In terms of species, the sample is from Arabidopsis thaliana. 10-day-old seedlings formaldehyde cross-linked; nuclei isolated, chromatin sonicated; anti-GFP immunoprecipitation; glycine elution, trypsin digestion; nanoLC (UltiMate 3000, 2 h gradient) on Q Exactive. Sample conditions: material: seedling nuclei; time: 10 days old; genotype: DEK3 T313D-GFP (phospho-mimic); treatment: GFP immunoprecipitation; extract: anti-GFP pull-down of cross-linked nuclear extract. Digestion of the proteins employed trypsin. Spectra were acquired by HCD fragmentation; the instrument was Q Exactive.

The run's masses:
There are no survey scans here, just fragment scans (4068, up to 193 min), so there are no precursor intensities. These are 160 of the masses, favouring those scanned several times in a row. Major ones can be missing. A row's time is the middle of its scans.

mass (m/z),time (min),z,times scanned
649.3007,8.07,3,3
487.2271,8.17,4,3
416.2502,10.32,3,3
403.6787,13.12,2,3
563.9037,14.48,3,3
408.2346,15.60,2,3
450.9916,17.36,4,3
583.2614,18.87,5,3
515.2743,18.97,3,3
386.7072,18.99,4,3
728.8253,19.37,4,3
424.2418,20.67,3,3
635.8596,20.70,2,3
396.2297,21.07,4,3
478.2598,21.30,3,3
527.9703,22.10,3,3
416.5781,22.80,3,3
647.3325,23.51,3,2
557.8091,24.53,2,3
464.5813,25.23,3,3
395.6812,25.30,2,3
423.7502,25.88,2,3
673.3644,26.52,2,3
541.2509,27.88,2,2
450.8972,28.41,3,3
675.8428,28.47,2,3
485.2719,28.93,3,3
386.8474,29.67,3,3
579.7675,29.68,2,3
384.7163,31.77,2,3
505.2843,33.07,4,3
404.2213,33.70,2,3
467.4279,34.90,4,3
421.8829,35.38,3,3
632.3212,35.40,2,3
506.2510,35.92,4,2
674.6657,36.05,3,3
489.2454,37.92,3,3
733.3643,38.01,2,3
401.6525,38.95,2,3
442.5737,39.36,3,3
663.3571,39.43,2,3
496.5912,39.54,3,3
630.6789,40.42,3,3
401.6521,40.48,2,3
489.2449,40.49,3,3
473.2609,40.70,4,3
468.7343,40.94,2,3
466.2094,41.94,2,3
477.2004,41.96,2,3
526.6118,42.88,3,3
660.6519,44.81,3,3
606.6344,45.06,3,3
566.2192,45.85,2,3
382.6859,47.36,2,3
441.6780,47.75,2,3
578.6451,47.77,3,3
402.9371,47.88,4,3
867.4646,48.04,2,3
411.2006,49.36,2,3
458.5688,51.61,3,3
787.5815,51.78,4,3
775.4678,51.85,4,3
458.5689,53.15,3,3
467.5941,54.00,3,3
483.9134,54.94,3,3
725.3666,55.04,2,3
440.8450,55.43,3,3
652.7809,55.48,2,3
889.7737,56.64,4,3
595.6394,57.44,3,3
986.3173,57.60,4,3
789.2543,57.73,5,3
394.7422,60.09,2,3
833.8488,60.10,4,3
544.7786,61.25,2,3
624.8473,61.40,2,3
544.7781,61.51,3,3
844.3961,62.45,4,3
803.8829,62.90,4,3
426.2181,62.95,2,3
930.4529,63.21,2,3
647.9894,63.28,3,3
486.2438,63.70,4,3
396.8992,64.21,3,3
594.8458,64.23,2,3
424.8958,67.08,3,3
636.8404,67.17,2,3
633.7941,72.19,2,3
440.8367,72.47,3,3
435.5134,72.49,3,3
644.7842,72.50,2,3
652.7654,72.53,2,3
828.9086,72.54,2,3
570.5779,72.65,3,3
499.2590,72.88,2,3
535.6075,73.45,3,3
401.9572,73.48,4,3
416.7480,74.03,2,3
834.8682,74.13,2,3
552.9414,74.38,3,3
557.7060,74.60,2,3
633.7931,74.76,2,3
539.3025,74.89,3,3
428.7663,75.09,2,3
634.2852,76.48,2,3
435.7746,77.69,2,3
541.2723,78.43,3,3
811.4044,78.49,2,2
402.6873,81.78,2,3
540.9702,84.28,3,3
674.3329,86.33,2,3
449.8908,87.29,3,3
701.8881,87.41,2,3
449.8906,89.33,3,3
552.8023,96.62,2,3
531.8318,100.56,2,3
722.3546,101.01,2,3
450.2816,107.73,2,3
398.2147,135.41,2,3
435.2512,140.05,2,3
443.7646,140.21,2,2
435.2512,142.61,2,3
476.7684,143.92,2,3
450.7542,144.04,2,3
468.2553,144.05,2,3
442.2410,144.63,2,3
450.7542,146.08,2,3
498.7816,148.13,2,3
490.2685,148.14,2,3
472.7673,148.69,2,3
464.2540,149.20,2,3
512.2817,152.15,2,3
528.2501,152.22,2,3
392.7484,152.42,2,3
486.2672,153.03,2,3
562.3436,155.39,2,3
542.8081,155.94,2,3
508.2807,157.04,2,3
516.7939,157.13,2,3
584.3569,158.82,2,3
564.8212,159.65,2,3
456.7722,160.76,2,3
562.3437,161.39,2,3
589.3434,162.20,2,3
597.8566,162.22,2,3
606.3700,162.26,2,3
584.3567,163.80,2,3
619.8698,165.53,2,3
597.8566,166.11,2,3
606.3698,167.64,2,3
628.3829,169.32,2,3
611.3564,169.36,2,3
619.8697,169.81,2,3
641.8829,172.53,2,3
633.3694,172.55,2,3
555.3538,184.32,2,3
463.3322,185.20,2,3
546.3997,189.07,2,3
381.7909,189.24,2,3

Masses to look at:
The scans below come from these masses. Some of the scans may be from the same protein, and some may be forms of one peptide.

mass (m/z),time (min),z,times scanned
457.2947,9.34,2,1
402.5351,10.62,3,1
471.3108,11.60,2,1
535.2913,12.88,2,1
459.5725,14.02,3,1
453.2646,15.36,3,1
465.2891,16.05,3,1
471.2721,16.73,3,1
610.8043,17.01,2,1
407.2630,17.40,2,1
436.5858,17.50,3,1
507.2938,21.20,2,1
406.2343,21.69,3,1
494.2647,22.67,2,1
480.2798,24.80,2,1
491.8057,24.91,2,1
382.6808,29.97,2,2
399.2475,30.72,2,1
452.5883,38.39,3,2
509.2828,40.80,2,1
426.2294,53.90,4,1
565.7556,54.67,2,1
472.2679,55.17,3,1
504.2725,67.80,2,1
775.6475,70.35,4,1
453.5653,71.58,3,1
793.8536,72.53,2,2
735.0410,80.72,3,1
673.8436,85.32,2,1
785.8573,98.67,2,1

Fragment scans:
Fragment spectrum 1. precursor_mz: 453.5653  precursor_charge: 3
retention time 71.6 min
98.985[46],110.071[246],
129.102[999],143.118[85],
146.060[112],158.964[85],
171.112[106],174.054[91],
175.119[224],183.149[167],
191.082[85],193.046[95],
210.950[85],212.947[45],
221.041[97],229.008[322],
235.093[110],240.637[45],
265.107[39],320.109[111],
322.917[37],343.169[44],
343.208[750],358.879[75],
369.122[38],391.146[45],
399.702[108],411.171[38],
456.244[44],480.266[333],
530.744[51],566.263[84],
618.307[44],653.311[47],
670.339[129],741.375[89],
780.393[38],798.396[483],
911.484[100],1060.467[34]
Annotated peaks:
175.12	y1 +R
343.21	y3 +PA
480.27	y4 +H
240.64	y4++
670.34	y5 +W[+3.9949]
741.38	y6 +A
798.40	y7 +G
399.70	y7++
911.48	y8 +I
456.24	y8++
1060.47	y9 +C[+45.9877]
530.74	y9++
566.26	y10++ +A
618.31	b6
653.31	y5-NH3
143.12	int(VA-CO)
171.11	int(VA)
193.05	int(AC[+45.9877]-CO)
221.04	int(AC[+45.9877])
320.11	int(VAC[+45.9877])
391.15	int(AC[+45.9877]IG)
110.07	imm(H)
Possible identities:
1. KVAC[+45.9877]IGAW[+3.9949]HPAR, possible
Source protein: Large ribosomal subunit protein uL3z (ARP1, P17094) (or a close relative), if the peptide is right

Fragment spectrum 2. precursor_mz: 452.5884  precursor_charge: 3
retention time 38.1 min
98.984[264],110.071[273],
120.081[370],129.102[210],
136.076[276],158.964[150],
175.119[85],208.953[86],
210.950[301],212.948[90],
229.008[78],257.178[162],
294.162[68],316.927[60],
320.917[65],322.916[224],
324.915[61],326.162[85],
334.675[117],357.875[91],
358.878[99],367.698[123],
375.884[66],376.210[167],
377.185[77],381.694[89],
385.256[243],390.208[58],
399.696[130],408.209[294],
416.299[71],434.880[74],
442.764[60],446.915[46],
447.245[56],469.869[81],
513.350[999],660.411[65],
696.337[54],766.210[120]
Annotated peaks:
416.30	y3 +IRK
513.35	y4 +P
257.18	y4++
129.10	b2++ +KK
696.34	b5 +EM[Oxidation]Y
446.92	precursor-NH3+++
120.08	imm(F)
136.08	imm(Y)
Possible identities:
1. KKEM[Oxidation]YFPIRK, probable
Source protein: Large ribosomal subunit protein uL29z (RPL35A, Q9SF53) (or a close relative)

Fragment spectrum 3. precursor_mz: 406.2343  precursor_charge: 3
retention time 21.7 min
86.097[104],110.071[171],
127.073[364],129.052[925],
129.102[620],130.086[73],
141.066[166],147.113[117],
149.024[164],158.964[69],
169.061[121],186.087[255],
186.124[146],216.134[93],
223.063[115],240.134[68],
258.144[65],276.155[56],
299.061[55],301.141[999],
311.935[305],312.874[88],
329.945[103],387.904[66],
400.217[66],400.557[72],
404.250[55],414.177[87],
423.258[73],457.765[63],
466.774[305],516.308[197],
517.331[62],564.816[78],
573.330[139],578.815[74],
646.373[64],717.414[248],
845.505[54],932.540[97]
Annotated peaks:
147.11	y1 +K
276.16	y2 +E
404.25	y3 +K
517.33	y4 +L
646.37	y5 +E
717.41	y6 +A
845.51	y7 +K
423.26	y7++
932.54	y8 +S
466.77	y8++
516.31	y9++ +V
573.33	y10++ +N
186.09	b2 +AN
129.10	y1-H2O
130.09	y1-NH3
258.14	y2-H2O
457.77	y8-H2O++
564.82	y10-NH3++
169.06	b2-NH3
400.56	precursor-NH3+++
86.10	imm(L/I)
Possible identities:
1. ANVSKAELKEK, confident
Source protein: Small ribosomal subunit protein eS24z (RPS24A, Q9SS17) (or a close relative)

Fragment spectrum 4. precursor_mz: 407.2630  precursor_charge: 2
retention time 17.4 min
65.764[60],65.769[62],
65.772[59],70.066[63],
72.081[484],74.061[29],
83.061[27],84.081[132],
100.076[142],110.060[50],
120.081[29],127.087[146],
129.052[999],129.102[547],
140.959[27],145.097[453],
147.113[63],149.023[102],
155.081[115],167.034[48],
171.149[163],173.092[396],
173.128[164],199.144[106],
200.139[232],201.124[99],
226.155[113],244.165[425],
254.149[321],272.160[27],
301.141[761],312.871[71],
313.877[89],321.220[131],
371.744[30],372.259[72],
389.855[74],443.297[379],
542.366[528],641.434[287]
Annotated peaks:
147.11	y1 +K
244.17	y2 +P
372.26	y3 +K
443.30	y4 +A
542.37	y5 +V
641.43	y6 +V
321.22	y6++
371.74	y7++ +T
173.09	b2 +AT
272.16	b3 +V
129.10	y1-H2O
226.16	y2-H2O
155.08	b2-H2O
254.15	b3-H2O
145.10	a2
171.15	int(VV-CO)
173.13	int(TV-CO)
199.14	int(VV)
200.14	int(AK)
201.12	int(TV)
70.07	imm(P)
72.08	imm(V)
74.06	imm(T)
84.08	imm(K-NH3)
Possible identities:
1. ATVVAKPK, confident
Source protein: Histone H1.2 (At2g30620, P26569)

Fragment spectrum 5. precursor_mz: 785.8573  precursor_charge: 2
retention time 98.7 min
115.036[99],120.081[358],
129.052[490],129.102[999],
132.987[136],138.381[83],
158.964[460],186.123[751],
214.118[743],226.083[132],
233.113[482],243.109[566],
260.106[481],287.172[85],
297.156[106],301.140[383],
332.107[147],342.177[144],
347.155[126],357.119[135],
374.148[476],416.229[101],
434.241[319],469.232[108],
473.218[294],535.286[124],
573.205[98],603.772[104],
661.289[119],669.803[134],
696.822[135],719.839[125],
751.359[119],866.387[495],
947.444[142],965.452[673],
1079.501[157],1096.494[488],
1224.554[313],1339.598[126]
Annotated peaks:
233.11	y2 +VD
347.16	y3 +N
287.17	b3 +GTK
434.24	b4 +F
535.29	b5 +T
751.36	b7 +SE
866.39	b8 +D
965.45	b9 +V
1096.49	b10 +M
1224.55	b11 +Q
669.80	b12++ +N
416.23	b4-H2O
947.44	b9-H2O
603.77	b11-H2O++
661.29	b12-NH3++
332.11	int(SED)
342.18	int(QNV)
374.15	int(MQN)
473.22	int(VMQN)
120.08	imm(F)
Possible identities:
1. GTKFTSEDVMQNVD, confident
Source protein: Large ribosomal subunit protein uL24z (RPL26A, P51414)

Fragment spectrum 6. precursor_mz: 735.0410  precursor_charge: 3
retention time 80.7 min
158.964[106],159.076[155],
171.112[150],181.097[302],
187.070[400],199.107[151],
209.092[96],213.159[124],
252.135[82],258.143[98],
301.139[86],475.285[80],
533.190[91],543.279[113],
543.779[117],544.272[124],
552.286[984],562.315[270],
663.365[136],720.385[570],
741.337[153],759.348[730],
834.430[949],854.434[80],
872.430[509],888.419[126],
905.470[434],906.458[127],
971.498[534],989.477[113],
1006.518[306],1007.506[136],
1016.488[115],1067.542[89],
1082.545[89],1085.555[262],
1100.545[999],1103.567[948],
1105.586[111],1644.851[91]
Annotated peaks:
475.29	y4
562.32	y5 +S
663.37	y6 +T
720.39	y7 +G
834.43	y8 +N
905.47	y9 +A
1006.52	y10 +T
1103.57	y11 +P
552.29	y11++
187.07	b2 +GE
759.35	b7
872.43	b8 +I
971.50	b9 +V
1100.55	b10 +E
258.14	y2-NH3
989.48	y10-NH3
1085.56	y11-H2O
543.28	y11-H2O++
543.78	y11-NH3++
741.34	b7-H2O
854.43	b8-H2O
1082.55	b10-H2O
159.08	a2
171.11	int(PT-CO)
181.10	int(PT-H2O)
199.11	int(PT)
213.16	int(VI)
Possible identities:
1. GEEDTKVIVEPTANGTSSLQK, confident
Source protein: DEK domain-containing chromatin-associated protein 4 (DEK4, F4K4Y5)

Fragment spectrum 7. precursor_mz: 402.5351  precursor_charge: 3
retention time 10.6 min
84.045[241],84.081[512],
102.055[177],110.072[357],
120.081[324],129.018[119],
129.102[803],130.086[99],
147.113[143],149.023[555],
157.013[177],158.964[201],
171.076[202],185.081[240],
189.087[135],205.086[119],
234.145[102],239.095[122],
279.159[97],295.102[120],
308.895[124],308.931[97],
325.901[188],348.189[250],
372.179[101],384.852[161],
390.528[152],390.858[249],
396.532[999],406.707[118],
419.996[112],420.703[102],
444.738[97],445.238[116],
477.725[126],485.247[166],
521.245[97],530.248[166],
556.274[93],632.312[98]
Annotated peaks:
147.11	y1 +K
234.15	y2 +S
348.19	y3 +N
485.25	y4 +H
632.31	y5 +F
444.74	y7++ +KQ
530.25	b9++
129.10	y1-H2O
130.09	y1-NH3
372.18	y6-NH3++
556.27	b5-H2O
420.70	b7-H2O++
477.73	b8-H2O++
521.25	b9-H2O++
102.06	a1
189.09	a2
396.53	precursor-H2O+++
445.24	int(STKQ)
84.05	imm(E-H2O)
84.08	imm(K-NH3)
110.07	imm(H)
120.08	imm(F)
Possible identities:
1. ESTKQFHNSK, confident
Source protein: Large ribosomal subunit protein eL20y (RPL18AB, P51418) (or a close relative)

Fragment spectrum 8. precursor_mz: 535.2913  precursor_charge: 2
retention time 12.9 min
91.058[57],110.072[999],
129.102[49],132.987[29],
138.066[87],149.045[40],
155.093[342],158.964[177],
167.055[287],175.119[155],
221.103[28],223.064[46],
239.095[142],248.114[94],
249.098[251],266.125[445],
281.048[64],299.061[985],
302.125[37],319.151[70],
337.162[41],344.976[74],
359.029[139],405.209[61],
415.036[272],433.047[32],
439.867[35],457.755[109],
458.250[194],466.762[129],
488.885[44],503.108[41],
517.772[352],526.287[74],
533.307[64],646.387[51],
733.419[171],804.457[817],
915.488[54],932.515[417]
Annotated peaks:
175.12	y1 +R
405.21	y3 +TE
533.31	y4 +K
646.39	y5 +L
733.42	y6 +S
804.46	y7 +A
932.52	y8 +Q
466.76	y8++
266.13	b2 +HQ
337.16	b3 +A
915.49	y8-NH3
457.76	y8-H2O++
458.25	y8-NH3++
248.11	b2-H2O
249.10	b2-NH3
319.15	b3-H2O
526.29	precursor-H2O++
110.07	imm(H)
Possible identities:
1. HQASLKTER, confident
Source protein: Large ribosomal subunit protein uL29z (RPL35A, Q9SF53) (or a close relative)

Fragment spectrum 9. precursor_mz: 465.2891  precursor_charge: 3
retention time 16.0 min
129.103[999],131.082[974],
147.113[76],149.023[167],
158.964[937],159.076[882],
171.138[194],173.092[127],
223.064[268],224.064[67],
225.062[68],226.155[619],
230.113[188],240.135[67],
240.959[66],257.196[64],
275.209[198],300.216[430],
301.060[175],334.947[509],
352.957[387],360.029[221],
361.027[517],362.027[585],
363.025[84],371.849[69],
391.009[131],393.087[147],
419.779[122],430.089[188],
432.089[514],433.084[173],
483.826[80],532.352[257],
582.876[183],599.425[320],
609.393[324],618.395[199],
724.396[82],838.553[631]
Annotated peaks:
147.11	y1 +K
275.21	y2 +K
599.43	y5 +PVK
300.22	y5++
838.55	y8 +PAA
419.78	y8++
483.83	y9++ +K
532.35	y10++ +P
582.88	y11++ +T
618.40	y12++ +A
159.08	b2 +SA
230.11	b3 +A
724.40	b8
129.10	y1-H2O
257.20	y2-H2O
609.39	y12-H2O++
131.08	a2
173.09	int(AT)
226.16	int(PK)
240.14	int(PAA)
Possible identities:
1. SAATPKPAAPVKKK, confident
Source protein: Histone H1.2 (At2g30620, P26569)

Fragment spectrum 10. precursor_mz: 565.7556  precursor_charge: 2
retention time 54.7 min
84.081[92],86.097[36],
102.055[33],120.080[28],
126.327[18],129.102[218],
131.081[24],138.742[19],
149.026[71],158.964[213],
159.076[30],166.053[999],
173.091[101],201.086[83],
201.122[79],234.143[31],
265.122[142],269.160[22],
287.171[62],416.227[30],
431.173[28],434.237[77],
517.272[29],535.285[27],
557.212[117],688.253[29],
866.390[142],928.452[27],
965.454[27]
Compared with scan 5, this peptide measures about 440.20 Da lighter. Recurring here: scan 5's b3, b4, b5, b8 and b9.
Annotated peaks:
166.05	y1 +M[Oxidation]
265.12	y2 +V
159.08	b2 +GT
287.17	b3 +K
434.24	b4 +F
535.29	b5 +T
866.39	b8 +SED
965.45	b9 +V
201.12	y2-CH4SO
269.16	b3-H2O
416.23	b4-H2O
517.27	b5-H2O
131.08	a2
431.17	int(SEDV)
84.08	imm(K-NH3)
102.06	imm(E)
120.08	imm(F)
Possible identities:
1. GTKFTSEDVM[Oxidation], confident
Source protein: Large ribosomal subunit protein uL24z (RPL26A, P51414)

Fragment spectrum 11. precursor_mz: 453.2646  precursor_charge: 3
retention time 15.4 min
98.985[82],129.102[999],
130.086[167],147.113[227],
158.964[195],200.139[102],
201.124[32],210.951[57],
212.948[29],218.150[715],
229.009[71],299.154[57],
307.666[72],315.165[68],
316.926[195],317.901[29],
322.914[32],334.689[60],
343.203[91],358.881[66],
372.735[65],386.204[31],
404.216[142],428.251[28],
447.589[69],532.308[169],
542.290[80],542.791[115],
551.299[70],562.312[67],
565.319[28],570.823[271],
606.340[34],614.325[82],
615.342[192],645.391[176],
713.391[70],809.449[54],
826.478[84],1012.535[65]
Annotated peaks:
147.11	y1 +K
218.15	y2 +A
404.22	y4 +AD
532.31	y5 +K
645.39	y6 +L
372.74	y7++ +V
551.30	y10++ +QND
615.34	y11++ +K
129.10	b2++ +KK
614.33	b5 +QND
307.67	b5++
713.39	b6 +V
826.48	b7 +L
570.82	b10++ +KAD
606.34	b11++ +A
130.09	y1-NH3
200.14	y2-H2O
201.12	y2-NH3
315.17	y3-H2O
386.20	y4-H2O
542.29	y10-H2O++
542.79	y10-NH3++
299.15	b5-NH3++
809.45	b7-NH3
562.31	b10-NH3++
447.59	precursor-NH3+++
428.25	int(LKAD)
Possible identities:
1. KKQNDVLKADAK, confident
Source protein: Large ribosomal subunit protein eL21x/eL21w (RPL21E, Q9FDZ9)

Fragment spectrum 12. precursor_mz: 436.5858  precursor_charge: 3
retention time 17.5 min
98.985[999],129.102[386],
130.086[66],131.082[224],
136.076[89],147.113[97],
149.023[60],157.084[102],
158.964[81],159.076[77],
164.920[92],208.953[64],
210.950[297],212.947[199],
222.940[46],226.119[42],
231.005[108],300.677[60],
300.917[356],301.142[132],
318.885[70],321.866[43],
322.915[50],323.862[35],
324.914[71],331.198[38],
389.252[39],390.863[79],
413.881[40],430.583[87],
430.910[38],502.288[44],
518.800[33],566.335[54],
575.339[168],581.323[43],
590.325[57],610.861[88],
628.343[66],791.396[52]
Annotated peaks:
147.11	y1 +K
389.25	y3 +NK
518.80	y8++
575.34	y9++ +L
610.86	y10++ +A
159.08	b2 +SA
628.34	b6
791.40	b7 +Y
581.32	b10++ +KNK
129.10	y1-H2O
130.09	y1-NH3
566.34	y9-H2O++
131.08	a2
430.58	precursor-H2O+++
430.91	precursor-NH3+++
136.08	imm(Y)
Possible identities:
1. SALREAYKNKK, confident
Source protein: Large ribosomal subunit protein uL29z (RPL35A, Q9SF53) (or a close relative)

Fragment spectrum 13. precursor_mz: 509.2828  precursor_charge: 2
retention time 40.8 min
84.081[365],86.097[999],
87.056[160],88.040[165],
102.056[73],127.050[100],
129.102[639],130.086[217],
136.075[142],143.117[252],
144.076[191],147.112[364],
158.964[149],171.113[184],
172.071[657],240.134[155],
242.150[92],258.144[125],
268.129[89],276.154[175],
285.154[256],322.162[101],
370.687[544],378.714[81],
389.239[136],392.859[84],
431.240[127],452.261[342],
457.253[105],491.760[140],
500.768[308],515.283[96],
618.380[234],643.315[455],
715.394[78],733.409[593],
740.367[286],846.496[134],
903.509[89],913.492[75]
Annotated peaks:
147.11	y1 +K
276.15	y2 +E
389.24	y3 +I
618.38	y5 +TK
733.41	y6 +D
846.50	y7 +L
903.51	y8 +G
452.26	y8++
172.07	b2 +NG
285.15	b3 +L
129.10	y1-H2O
130.09	y1-NH3
258.14	y2-H2O
715.39	y6-H2O
268.13	b3-NH3
87.06	a1
144.08	a2
500.77	precursor-NH3++
143.12	int(GL-CO)
171.11	int(GL)
84.08	imm(K-NH3)
86.10	imm(L/I)
88.04	imm(D)
102.06	imm(E)
Possible identities:
1. NGLDTKIEK, confident
Source protein: Small ribosomal subunit protein eS24z (RPS24A, Q9SS17) (or a close relative)

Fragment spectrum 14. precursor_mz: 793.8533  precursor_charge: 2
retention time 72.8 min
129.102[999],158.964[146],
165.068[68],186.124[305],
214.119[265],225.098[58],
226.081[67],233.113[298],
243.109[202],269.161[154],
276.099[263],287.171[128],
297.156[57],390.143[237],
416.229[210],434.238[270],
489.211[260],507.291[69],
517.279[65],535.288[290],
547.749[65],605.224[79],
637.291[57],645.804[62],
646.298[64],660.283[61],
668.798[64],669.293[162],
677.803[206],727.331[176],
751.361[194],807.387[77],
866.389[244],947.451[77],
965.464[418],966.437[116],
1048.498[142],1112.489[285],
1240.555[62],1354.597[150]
Relative to scan 5, the neutral mass is about 15.99 Da heavier. Recurring here: that scan's b3, b4, b5, b7, b8, b9 and y2. Moved by the same mass, divided by the ion's charge: scan 5's b10 to 1112.49, b11 to 1240.56, b12++ to 677.80.
Annotated peaks:
233.11	y2 +VD
287.17	b3 +GTK
434.24	b4 +F
535.29	b5 +T
751.36	b7 +SE
866.39	b8 +D
965.46	b9 +V
1112.49	b10 +M[Oxidation]
1240.56	b11 +Q
1354.60	b12 +N
677.80	b12++
727.33	b13++ +V
605.22	y5-NH3
269.16	b3-H2O
416.23	b4-H2O
517.28	b5-H2O
947.45	b9-H2O
1048.50	b10-CH4SO
547.75	b10-H2O++
668.80	b12-H2O++
669.29	b12-NH3++
507.29	a5
186.12	int(NV-CO)
214.12	int(NV)
243.11	int(QN)
276.10	int(M[Oxidation]Q)
390.14	int(M[Oxidation]QN)
489.21	int(VM[Oxidation]QN)
Possible identities:
1. GTKFTSEDVM[Oxidation]QNVD, confident
Source protein: Large ribosomal subunit protein uL24z (RPL26A, P51414)

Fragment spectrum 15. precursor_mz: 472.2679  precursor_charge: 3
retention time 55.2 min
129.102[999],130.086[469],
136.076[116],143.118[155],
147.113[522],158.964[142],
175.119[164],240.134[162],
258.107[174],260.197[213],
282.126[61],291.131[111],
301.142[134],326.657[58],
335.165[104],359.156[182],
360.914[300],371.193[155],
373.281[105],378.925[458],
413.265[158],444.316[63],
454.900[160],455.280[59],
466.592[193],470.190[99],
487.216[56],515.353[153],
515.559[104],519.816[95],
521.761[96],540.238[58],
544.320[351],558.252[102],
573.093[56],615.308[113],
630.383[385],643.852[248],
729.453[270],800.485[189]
Annotated peaks:
147.11	y1 +K
260.20	y2 +I
373.28	y3 +L
444.32	y4 +A
515.35	y5 +A
630.38	y6 +D
729.45	y7 +V
800.49	y8 +A
643.85	y12++
359.16	b3 +KDD
487.22	b4 +Q
615.31	b5 +K
521.76	b10++
129.10	y1-H2O
130.09	y1-NH3
519.82	y10-H2O++
470.19	b4-NH3
335.17	b6-NH3++
466.59	precursor-NH3+++
258.11	int(DAA)
371.19	int(DAAL)
Possible identities:
1. KDDQKAVDAALIK, confident
Source protein: Large ribosomal subunit protein eL6y (RPL6B, Q9C9C6) (or a close relative)

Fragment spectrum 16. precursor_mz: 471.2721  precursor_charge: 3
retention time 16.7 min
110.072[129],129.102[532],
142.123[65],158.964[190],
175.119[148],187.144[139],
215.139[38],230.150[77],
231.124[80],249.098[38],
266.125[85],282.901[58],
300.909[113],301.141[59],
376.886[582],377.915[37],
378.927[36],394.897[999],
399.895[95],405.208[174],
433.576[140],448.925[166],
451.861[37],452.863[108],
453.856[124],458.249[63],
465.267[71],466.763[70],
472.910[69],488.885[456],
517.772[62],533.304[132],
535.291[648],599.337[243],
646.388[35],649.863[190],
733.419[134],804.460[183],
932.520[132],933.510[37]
Against scan 8, the neutral mass is about 342.23 Da heavier. Recurring here: that scan's y1, y3, y4, y5, y6, y7, y8 and y8++.
Annotated peaks:
175.12	y1 +R
405.21	y3 +TE
533.30	y4 +K
646.39	y5 +L
733.42	y6 +S
804.46	y7 +A
932.52	y8 +Q
466.76	y8++
535.29	y9++ +H
599.34	y10++ +K
399.90	y10+++
649.86	y11++ +T
433.58	y11+++
215.14	b2 +LT
458.25	y8-NH3++
187.14	a2
465.27	precursor-H2O+++
110.07	imm(H)
Possible identities:
1. LTKHQASLKTER, confident
Source protein: Large ribosomal subunit protein uL29z (RPL35A, Q9SF53) (or a close relative)

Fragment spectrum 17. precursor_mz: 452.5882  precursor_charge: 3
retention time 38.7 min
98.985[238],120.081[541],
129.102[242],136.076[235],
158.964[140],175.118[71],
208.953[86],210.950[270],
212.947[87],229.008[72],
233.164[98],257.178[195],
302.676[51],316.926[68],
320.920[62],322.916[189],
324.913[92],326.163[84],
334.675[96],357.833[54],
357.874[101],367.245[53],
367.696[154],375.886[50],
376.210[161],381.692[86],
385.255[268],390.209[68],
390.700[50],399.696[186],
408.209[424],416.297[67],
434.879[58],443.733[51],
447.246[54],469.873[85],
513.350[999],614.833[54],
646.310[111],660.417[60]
The same precursor as scan 2. Shared peaks include scan 2's b2++, y3, y4 and y4++.
Annotated peaks:
416.30	y3 +IRK
513.35	y4 +P
257.18	y4++
660.42	y5 +F
129.10	b2++ +KK
367.25	int(PIR)
120.08	imm(F)
136.08	imm(Y)
Possible identities:
1. KKEM[Oxidation]YFPIRK, probable
Source protein: Large ribosomal subunit protein uL29z (RPL35A, Q9SF53) (or a close relative)

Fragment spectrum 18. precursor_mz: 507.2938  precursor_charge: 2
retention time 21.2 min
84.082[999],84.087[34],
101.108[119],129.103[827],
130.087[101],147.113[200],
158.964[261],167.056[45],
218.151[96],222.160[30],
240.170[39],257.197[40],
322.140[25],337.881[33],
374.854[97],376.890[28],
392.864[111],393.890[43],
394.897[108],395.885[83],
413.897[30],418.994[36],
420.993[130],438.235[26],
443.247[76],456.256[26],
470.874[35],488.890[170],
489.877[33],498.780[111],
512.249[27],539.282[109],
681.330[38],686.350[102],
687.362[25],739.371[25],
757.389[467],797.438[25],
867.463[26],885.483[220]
Annotated peaks:
147.11	y1 +K
218.15	y2 +A
438.24	y4 +GY
539.28	y5 +T
686.35	y6 +F
757.39	y7 +A
885.48	y8 +K
443.25	y8++
257.20	b2 +KK
129.10	y1-H2O
130.09	y1-NH3
739.37	y7-H2O
240.17	b2-NH3
101.11	a1
498.78	precursor-NH3++
322.14	int(TGY)
84.08	imm(K-NH3)
Possible identities:
1. KKAFTGYAK, confident
Source protein: Large ribosomal subunit protein uL3z (ARP1, P17094)

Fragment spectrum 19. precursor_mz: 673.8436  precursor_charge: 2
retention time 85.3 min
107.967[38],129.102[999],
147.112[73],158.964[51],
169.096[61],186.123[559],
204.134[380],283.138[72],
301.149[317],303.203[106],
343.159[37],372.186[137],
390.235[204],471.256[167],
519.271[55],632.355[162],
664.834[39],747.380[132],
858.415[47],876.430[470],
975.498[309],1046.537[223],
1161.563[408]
Annotated peaks:
147.11	y1 +K
204.13	y2 +G
303.20	y3 +V
390.24	y4 +S
519.27	y5 +E
632.36	y6 +L
747.38	y7 +D
876.43	y8 +E
975.50	y9 +V
1046.54	y10 +A
1161.56	y11 +D
186.12	b2 +GK
301.15	b3 +D
372.19	b4 +A
471.26	b5 +V
129.10	y1-H2O
858.42	y8-H2O
169.10	b2-NH3
283.14	b3-H2O
664.83	precursor-H2O++
Possible identities:
1. GKDAVEDLESVGK, confident

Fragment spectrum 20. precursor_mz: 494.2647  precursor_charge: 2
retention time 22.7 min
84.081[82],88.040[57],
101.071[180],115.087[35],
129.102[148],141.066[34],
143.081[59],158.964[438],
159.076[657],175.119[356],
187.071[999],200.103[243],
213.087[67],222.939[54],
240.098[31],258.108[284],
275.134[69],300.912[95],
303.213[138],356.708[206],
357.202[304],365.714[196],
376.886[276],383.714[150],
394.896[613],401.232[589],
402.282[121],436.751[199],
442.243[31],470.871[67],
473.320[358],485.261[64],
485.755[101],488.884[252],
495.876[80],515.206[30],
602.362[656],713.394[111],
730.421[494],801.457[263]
Annotated peaks:
175.12	y1 +R
303.21	y2 +K
402.28	y3 +V
473.32	y4 +A
602.36	y5 +E
730.42	y6 +Q
365.71	y6++
801.46	y7 +A
401.23	y7++
436.75	y8++ +A
187.07	b2 +DA
258.11	b3 +A
515.21	b5 +QE
713.39	y6-NH3
356.71	y6-H2O++
357.20	y6-NH3++
240.10	b3-H2O
88.04	a1
159.08	a2
485.26	precursor-H2O++
485.76	precursor-NH3++
115.09	int(AA-CO)
143.08	int(AA)
200.10	int(AQ)
84.08	imm(K-NH3)
101.07	imm(Q)
Possible identities:
1. DAAQEAVKR, confident
Source protein: Large ribosomal subunit protein eL24y (RPL24B, P38666) (or a close relative)

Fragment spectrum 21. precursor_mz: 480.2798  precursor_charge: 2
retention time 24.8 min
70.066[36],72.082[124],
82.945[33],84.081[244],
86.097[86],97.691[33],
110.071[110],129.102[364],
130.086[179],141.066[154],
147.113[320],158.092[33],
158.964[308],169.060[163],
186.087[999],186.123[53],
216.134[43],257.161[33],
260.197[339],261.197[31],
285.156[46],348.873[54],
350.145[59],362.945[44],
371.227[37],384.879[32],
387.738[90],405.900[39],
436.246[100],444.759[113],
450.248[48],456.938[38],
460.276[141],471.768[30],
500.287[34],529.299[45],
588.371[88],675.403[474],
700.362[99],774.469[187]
Against scan 3, this peptide measures about 257.14 Da lighter. Shared peaks include scan 3's b2 and y1. Shifted by that mass, divided by the ion's charge: that scan's y4 to 260.20 (y2 here), y6 to 460.28 (y4 here), y7 to 588.37 (y5 here), y8 to 675.40 (y6 here), y9++ to 387.74 (y7++ here).
Annotated peaks:
147.11	y1 +K
260.20	y2 +L
460.28	y4 +AE
588.37	y5 +K
675.40	y6 +S
774.47	y7 +V
387.74	y7++
444.76	y8++ +N
186.09	b2 +AN
285.16	b3 +V
500.29	b5 +SK
700.36	b7 +AE
129.10	y1-H2O
130.09	y1-NH3
371.23	y3-H2O
436.25	y8-NH3++
169.06	b2-NH3
158.09	a2
257.16	a3
471.77	precursor-NH3++
216.13	int(SK)
72.08	imm(V)
84.08	imm(K-NH3)
86.10	imm(L/I)
Possible identities:
1. ANVSKAELK, confident
Source protein: Small ribosomal subunit protein eS24z (RPS24A, Q9SS17) (or a close relative)

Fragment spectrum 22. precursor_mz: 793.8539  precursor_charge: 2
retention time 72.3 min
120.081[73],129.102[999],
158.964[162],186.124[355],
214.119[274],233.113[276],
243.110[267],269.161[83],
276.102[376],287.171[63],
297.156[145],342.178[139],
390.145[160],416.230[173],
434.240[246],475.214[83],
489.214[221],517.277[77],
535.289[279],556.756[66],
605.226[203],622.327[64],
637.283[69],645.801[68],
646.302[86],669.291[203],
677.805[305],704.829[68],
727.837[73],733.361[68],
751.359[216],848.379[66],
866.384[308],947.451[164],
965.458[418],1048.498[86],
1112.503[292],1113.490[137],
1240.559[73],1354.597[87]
The same precursor as scan 14. Recurring here: scan 14's b7, b8, b9, b10, b11, b12, b12++ and y2.
Annotated peaks:
233.11	y2 +VD
475.21	y4 +QN
287.17	b3 +GTK
434.24	b4 +F
535.29	b5 +T
622.33	b6 +S
751.36	b7 +E
866.38	b8 +D
965.46	b9 +V
1112.50	b10 +M[Oxidation]
556.76	b10++
1240.56	b11 +Q
1354.60	b12 +N
677.81	b12++
605.23	y5-NH3
269.16	b3-H2O
416.23	b4-H2O
517.28	b5-H2O
733.36	b7-H2O
848.38	b8-H2O
947.45	b9-H2O
1048.50	b10-CH4SO
669.29	b12-NH3++
186.12	int(NV-CO)
214.12	int(NV)
243.11	int(QN)
276.10	int(M[Oxidation]Q)
342.18	int(QNV)
390.15	int(M[Oxidation]QN)
489.21	int(VM[Oxidation]QN)
120.08	imm(F)
Possible identities:
1. GTKFTSEDVM[Oxidation]QNVD, confident
Source protein: Large ribosomal subunit protein uL24z (RPL26A, P51414)

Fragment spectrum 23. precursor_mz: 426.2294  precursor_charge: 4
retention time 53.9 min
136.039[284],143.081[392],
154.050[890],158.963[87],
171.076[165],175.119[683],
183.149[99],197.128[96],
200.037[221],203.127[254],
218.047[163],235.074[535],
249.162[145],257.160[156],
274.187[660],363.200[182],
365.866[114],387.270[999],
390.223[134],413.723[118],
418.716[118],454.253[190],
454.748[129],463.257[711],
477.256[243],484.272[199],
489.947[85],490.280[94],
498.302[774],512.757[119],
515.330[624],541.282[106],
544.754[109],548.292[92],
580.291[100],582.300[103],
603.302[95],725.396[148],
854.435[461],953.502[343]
Annotated peaks:
175.12	y1 +R
274.19	y2 +V
387.27	y3 +I
515.33	y4 +Q
489.95	y12+++
235.07	b2 +SM[Oxidation]
544.75	b9++
257.16	y2-NH3
498.30	y4-NH3
171.08	b2-CH4SO
725.40	int(PIRKDD)
490.28	y12+++ 13C
Possible identities:
1. SM[Oxidation]PIRKDDEVQIVR, probable
Source protein: Large ribosomal subunit protein uL24z (RPL26A, P51414)

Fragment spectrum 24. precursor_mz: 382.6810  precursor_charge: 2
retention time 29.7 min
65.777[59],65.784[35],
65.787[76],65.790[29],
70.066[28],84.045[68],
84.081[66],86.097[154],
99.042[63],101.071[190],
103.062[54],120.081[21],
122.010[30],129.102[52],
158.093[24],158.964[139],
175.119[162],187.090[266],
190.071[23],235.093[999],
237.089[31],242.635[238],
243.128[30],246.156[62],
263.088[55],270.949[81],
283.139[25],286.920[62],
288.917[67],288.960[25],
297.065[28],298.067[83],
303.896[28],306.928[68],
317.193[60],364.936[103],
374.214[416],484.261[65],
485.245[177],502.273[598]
Annotated peaks:
175.12	y1 +R
246.16	y2 +A
317.19	y3 +A
374.21	y4 +G
502.27	y5 +Q
263.09	b2 +C[+45.9877]I
158.09	y1-NH3
485.25	y5-NH3
243.13	y5-NH3++
122.01	a1
235.09	a2
84.05	imm(Q-NH3)
86.10	imm(L/I)
101.07	imm(Q)
Possible identities:
1. C[+45.9877]IQGAAR, probable
Source protein: Non-specific lipid-transfer protein 5 (LTP5, Q9XFS7) (or a close relative)

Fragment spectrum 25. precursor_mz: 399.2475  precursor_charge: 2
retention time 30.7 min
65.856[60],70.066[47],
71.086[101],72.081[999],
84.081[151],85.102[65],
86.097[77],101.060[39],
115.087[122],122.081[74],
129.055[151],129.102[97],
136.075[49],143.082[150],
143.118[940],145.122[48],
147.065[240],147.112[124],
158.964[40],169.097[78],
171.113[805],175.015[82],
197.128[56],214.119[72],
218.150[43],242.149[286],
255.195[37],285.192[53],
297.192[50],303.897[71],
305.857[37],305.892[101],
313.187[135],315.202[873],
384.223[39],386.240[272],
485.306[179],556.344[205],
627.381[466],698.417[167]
Annotated peaks:
147.11	y1 +K
218.15	y2 +A
315.20	y3 +P
386.24	y4 +A
485.31	y5 +V
556.34	y6 +A
627.38	y7 +A
698.42	y8 +A
171.11	b2 +VA
242.15	b3 +A
313.19	b4 +A
129.10	y1-H2O
297.19	y3-H2O
143.12	a2
285.19	a4
115.09	int(AA-CO)
143.08	int(AA)
169.10	int(AP)
214.12	int(AAA)
70.07	imm(P)
72.08	imm(V)
84.08	imm(K-NH3)
Possible identities:
1. VAAAVAPAK, confident
Source protein: Histone H1.2 (At2g30620, P26569)

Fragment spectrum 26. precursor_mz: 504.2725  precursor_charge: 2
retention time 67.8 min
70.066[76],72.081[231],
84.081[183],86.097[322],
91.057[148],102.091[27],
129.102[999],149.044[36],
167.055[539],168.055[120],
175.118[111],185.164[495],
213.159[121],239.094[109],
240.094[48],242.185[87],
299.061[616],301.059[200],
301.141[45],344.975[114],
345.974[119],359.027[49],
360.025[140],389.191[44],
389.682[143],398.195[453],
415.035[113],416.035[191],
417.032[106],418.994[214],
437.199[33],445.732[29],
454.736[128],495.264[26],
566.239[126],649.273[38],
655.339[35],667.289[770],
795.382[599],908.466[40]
Annotated peaks:
175.12	y1 +R
437.20	y3 +LC[+45.9877]
566.24	y4 +E
667.29	y5 +T
795.38	y6 +K
398.20	y6++
908.47	y7 +L
454.74	y7++
213.16	b2 +VL
649.27	y5-H2O
389.19	y6-H2O++
389.68	y6-NH3++
445.73	y7-H2O++
185.16	a2
495.26	precursor-H2O++
242.19	int(LK)
72.08	imm(V)
84.08	imm(K-NH3)
86.10	imm(L/I)
Possible identities:
1. VLKTELC[+45.9877]R, probable
Source protein: Large ribosomal subunit protein eL24y (RPL24B, P38666) (or a close relative)

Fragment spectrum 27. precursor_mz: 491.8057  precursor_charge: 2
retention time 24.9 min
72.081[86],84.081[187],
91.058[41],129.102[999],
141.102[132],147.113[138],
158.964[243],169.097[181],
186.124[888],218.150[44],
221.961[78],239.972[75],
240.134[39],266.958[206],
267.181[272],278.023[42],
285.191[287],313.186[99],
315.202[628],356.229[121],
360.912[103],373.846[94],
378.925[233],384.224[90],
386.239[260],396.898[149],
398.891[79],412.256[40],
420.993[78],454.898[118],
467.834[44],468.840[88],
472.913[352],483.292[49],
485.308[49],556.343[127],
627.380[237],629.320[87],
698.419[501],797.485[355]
Relative to scan 25, the neutral mass is about 185.12 Da heavier. Recurring here: scan 25's y1, y2, y3, y4, y5, y6, y7 and y8. Moved by the same mass: that scan's b2 to 356.23 (b4 here).
Annotated peaks:
147.11	y1 +K
218.15	y2 +A
315.20	y3 +P
386.24	y4 +A
485.31	y5 +V
556.34	y6 +A
627.38	y7 +A
698.42	y8 +A
797.49	y9 +V
186.12	b2 +GK
285.19	b3 +V
356.23	b4 +A
129.10	y1-H2O
169.10	b2-NH3
267.18	b3-H2O
483.29	precursor-NH3++
240.13	int(APA)
313.19	int(VAAA)
72.08	imm(V)
84.08	imm(K-NH3)
Possible identities:
1. GKVAAAVAPAK, confident
Source protein: Histone H1.2 (At2g30620, P26569)

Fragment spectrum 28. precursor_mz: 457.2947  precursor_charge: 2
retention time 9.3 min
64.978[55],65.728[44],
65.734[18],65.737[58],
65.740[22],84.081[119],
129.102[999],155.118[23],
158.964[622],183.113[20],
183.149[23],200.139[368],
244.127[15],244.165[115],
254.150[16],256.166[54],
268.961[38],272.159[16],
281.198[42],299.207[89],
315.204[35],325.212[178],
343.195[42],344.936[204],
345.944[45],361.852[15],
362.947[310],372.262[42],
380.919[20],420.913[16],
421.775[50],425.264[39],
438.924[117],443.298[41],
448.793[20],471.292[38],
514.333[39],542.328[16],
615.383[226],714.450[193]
Annotated peaks:
244.17	y2 +PK
372.26	y3 +K
443.30	y4 +A
514.33	y5 +A
615.38	y6 +T
714.45	y7 +V
421.78	y8++ +K
200.14	b2 +AK
299.21	b3 +V
471.29	b5 +TA
542.33	b6 +A
129.10	y1-H2O
183.11	b2-NH3
281.20	b3-H2O
244.13	int(TAA)
254.15	int(VTA-H2O)
272.16	int(VTA)
343.20	int(VTAA)
84.08	imm(K-NH3)
Possible identities:
1. AKVTAAKPK, confident
Source protein: Histone H1.2 (At2g30620, P26569)

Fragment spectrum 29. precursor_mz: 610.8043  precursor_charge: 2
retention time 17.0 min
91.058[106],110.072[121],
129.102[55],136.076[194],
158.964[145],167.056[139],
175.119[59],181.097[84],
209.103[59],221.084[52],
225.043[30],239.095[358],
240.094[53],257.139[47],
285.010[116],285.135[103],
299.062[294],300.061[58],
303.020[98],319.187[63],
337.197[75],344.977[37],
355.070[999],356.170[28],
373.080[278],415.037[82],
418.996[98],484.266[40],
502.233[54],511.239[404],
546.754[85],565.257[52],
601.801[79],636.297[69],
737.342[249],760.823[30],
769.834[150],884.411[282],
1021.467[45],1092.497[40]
Annotated peaks:
175.12	y1 +R
565.26	y5
636.30	y6 +A
737.34	y7 +T
884.41	y8 +F
1021.47	y9 +H
511.24	y9++
1092.50	y10 +A
546.75	y10++
337.20	b3 +KAH
484.27	b4 +F
502.23	y9-H2O++
319.19	b3-H2O
601.80	precursor-H2O++
356.17	int(AHF)
110.07	imm(H)
Possible identities:
1. KAHFTASSSER, confident
Source protein: Large ribosomal subunit protein uL24z (RPL26A, P51414)

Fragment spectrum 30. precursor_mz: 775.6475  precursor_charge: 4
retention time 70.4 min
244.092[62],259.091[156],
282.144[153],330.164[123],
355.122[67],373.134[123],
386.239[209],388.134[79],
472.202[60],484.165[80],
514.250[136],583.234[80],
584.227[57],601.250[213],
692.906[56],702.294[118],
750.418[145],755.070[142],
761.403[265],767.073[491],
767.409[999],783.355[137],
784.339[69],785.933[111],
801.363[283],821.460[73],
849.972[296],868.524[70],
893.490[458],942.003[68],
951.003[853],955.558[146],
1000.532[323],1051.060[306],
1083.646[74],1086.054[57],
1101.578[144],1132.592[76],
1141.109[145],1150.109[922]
Annotated peaks:
386.24	y4
868.52	y8
955.56	y9 +S
1083.65	y10 +K
692.91	y13++ +TTV
750.42	y14++ +D
785.93	y15++ +A
821.46	y16++ +A
849.97	y17++ +G
893.49	y18++ +S
951.00	y19++ +D
1000.53	y20++ +V
1051.06	y21++ +T
1101.58	y22++ +T
1150.11	y23++ +P
767.07	y23+++
330.16	b3 +SIE
702.29	b6 +EEN
801.36	b7 +V
942.00	y19-H2O++
1141.11	y23-H2O++
783.36	b7-H2O
784.34	b7-NH3
244.09	int(EN)
259.09	int(EE)
355.12	int(EEN-H2O)
373.13	int(EEN)
388.13	int(EEE)
472.20	int(EENV)
514.25	int(PTTVD)
767.41	y23+++ 13C
Possible identities:
1. SIEEENVPTTVDSGAADTTVKSPEKKPAAK, confident
Source protein: Histone H1.2 (At2g30620, P26569)

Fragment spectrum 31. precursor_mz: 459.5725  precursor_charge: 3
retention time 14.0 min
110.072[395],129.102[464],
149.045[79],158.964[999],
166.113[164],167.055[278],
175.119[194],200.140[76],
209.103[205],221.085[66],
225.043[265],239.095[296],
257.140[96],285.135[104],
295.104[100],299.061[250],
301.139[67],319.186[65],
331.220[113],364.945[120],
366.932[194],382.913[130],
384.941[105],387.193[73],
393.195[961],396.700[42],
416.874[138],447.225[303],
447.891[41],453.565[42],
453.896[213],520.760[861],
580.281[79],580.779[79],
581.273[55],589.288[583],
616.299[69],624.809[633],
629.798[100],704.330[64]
Relative to scan 29, this peptide measures about 156.10 Da heavier. The peaks in common include that scan's y1. Moved by the same mass, divided by the ion's charge: that scan's y9++ to 589.29 (y10++ here), y10++ to 624.81 (y11++ here).
Annotated peaks:
175.12	y1 +R
331.22	y2 +R
166.11	y2++
396.70	y7++
447.23	y8++ +T
520.76	y9++ +F
589.29	y10++ +H
393.20	y10+++
624.81	y11++ +A
416.87	y11+++
200.14	b2 +KA
704.33	y6-NH3
580.28	y10-H2O++
580.78	y10-NH3++
616.30	y11-NH3++
319.19	b3-H2O
453.57	precursor-H2O+++
453.90	precursor-NH3+++
209.10	int(AH)
257.14	int(HF-CO)
285.14	int(HF)
110.07	imm(H)
Possible identities:
1. KAHFTASSSERR, confident
Source protein: Large ribosomal subunit protein uL24z (RPL26A, P51414)

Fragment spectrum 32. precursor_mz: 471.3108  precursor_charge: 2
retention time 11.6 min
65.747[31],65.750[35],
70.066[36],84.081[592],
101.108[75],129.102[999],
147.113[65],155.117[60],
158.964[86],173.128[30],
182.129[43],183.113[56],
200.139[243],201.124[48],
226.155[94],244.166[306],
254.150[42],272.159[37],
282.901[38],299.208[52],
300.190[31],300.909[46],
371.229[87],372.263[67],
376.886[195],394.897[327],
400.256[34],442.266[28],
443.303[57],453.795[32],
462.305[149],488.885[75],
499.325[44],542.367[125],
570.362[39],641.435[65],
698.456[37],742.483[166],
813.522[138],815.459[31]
Compared with scan 4, the neutral mass is about 128.10 Da heavier. The peaks in common include scan 4's y1, y2, y3, y4, y5 and y6. Moved by the same mass: that scan's b3 to 400.26 (b4 here).
Annotated peaks:
147.11	y1 +K
244.17	y2 +P
372.26	y3 +K
443.30	y4 +A
542.37	y5 +V
641.44	y6 +V
742.48	y7 +T
813.52	y8 +A
200.14	b2 +KA
400.26	b4 +TV
499.33	b5 +V
570.36	b6 +A
698.46	b7 +K
129.10	y1-H2O
226.16	y2-H2O
182.13	b2-H2O
183.11	b2-NH3
101.11	a1
462.31	precursor-H2O++
254.15	int(ATV-H2O)
272.16	int(ATV)
299.21	int(VAK)
300.19	int(TVV)
371.23	int(ATVV)
70.07	imm(P)
84.08	imm(K-NH3)
Possible identities:
1. KATVVAKPK, confident
Source protein: Histone H1.2 (At2g30620, P26569)

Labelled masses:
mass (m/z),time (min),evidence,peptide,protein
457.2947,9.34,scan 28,AKVTAAKPK,At2g30620
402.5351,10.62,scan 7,ESTKQFHNSK,RPL18AB (or a close relative)
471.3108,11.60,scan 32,KATVVAKPK,At2g30620
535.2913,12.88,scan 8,HQASLKTER,RPL35A (or a close relative)
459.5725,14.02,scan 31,KAHFTASSSERR,RPL26A
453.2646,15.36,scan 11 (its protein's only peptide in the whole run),KKQNDVLKADAK,RPL21E (rests on one peptide)
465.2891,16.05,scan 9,SAATPKPAAPVKKK,At2g30620
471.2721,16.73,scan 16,LTKHQASLKTER,RPL35A (or a close relative)
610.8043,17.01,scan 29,KAHFTASSSER,RPL26A
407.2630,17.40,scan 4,ATVVAKPK,At2g30620
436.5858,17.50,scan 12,SALREAYKNKK,RPL35A (or a close relative)
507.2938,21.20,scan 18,KKAFTGYAK,ARP1
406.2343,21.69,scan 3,ANVSKAELKEK,RPS24A (or a close relative)
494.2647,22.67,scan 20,DAAQEAVKR,RPL24B (or a close relative)
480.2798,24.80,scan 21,ANVSKAELK,RPS24A (or a close relative)
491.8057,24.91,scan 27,GKVAAAVAPAK,At2g30620
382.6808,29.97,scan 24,C[+45.9877]IQGAAR,LTP5 (or a close relative)
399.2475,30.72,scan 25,VAAAVAPAK,At2g30620
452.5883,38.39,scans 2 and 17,KKEM[Oxidation]YFPIRK,RPL35A (or a close relative)
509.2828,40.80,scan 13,NGLDTKIEK,RPS24A (or a close relative)
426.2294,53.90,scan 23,SM[Oxidation]PIRKDDEVQIVR,RPL26A
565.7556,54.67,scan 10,GTKFTSEDVM[Oxidation],RPL26A
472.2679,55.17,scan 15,KDDQKAVDAALIK,RPL6B (or a close relative)
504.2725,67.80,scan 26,VLKTELC[+45.9877]R,RPL24B (or a close relative)
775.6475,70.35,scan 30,SIEEENVPTTVDSGAADTTVKSPEKKPAAK,At2g30620
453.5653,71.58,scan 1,KVAC[+45.9877]IGAW[+3.9949]HPAR (only a guess),"ARP1 (or a close relative), if the peptide is right"
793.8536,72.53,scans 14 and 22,GTKFTSEDVM[Oxidation]QNVD,RPL26A
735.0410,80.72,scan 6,GEEDTKVIVEPTANGTSSLQK,DEK4
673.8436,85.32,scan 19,GKDAVEDLESVGK,-
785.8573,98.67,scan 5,GTKFTSEDVMQNVD,RPL26A

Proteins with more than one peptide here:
- Scans 2, 8, 12, 16 and 17: 4 peptides of Large ribosomal subunit protein uL29z (RPL35A, Q9SF53). These scans cover residues 67-77, 95-106 and 109-118 of its 123 residues. Each could also come from a close relative.
- Scans 3, 13 and 21: 3 peptides of Small ribosomal subunit protein eS24z (RPS24A, Q9SS17). These scans cover residues 34-44 and 96-104 of its 133 residues. Each could also come from a close relative.
- Scans 4, 9, 25, 27, 28, 30 and 32: 7 peptides of Histone H1.2 (At2g30620, P26569). These scans cover residues 2-31, 133-165 and 192-200 of its 273 residues.
- Scans 5, 10, 14, 22, 23, 29 and 31: 5 peptides of Large ribosomal subunit protein uL24z (RPL26A, P51414). These scans cover residues 16-27, 46-59 and 133-146 of its 146 residues.
- Scans 20 and 26: 2 peptides of Large ribosomal subunit protein eL24y (RPL24B, P38666). These scans cover residues 2-9 and 64-72 of its 163 residues. Each could also come from a close relative.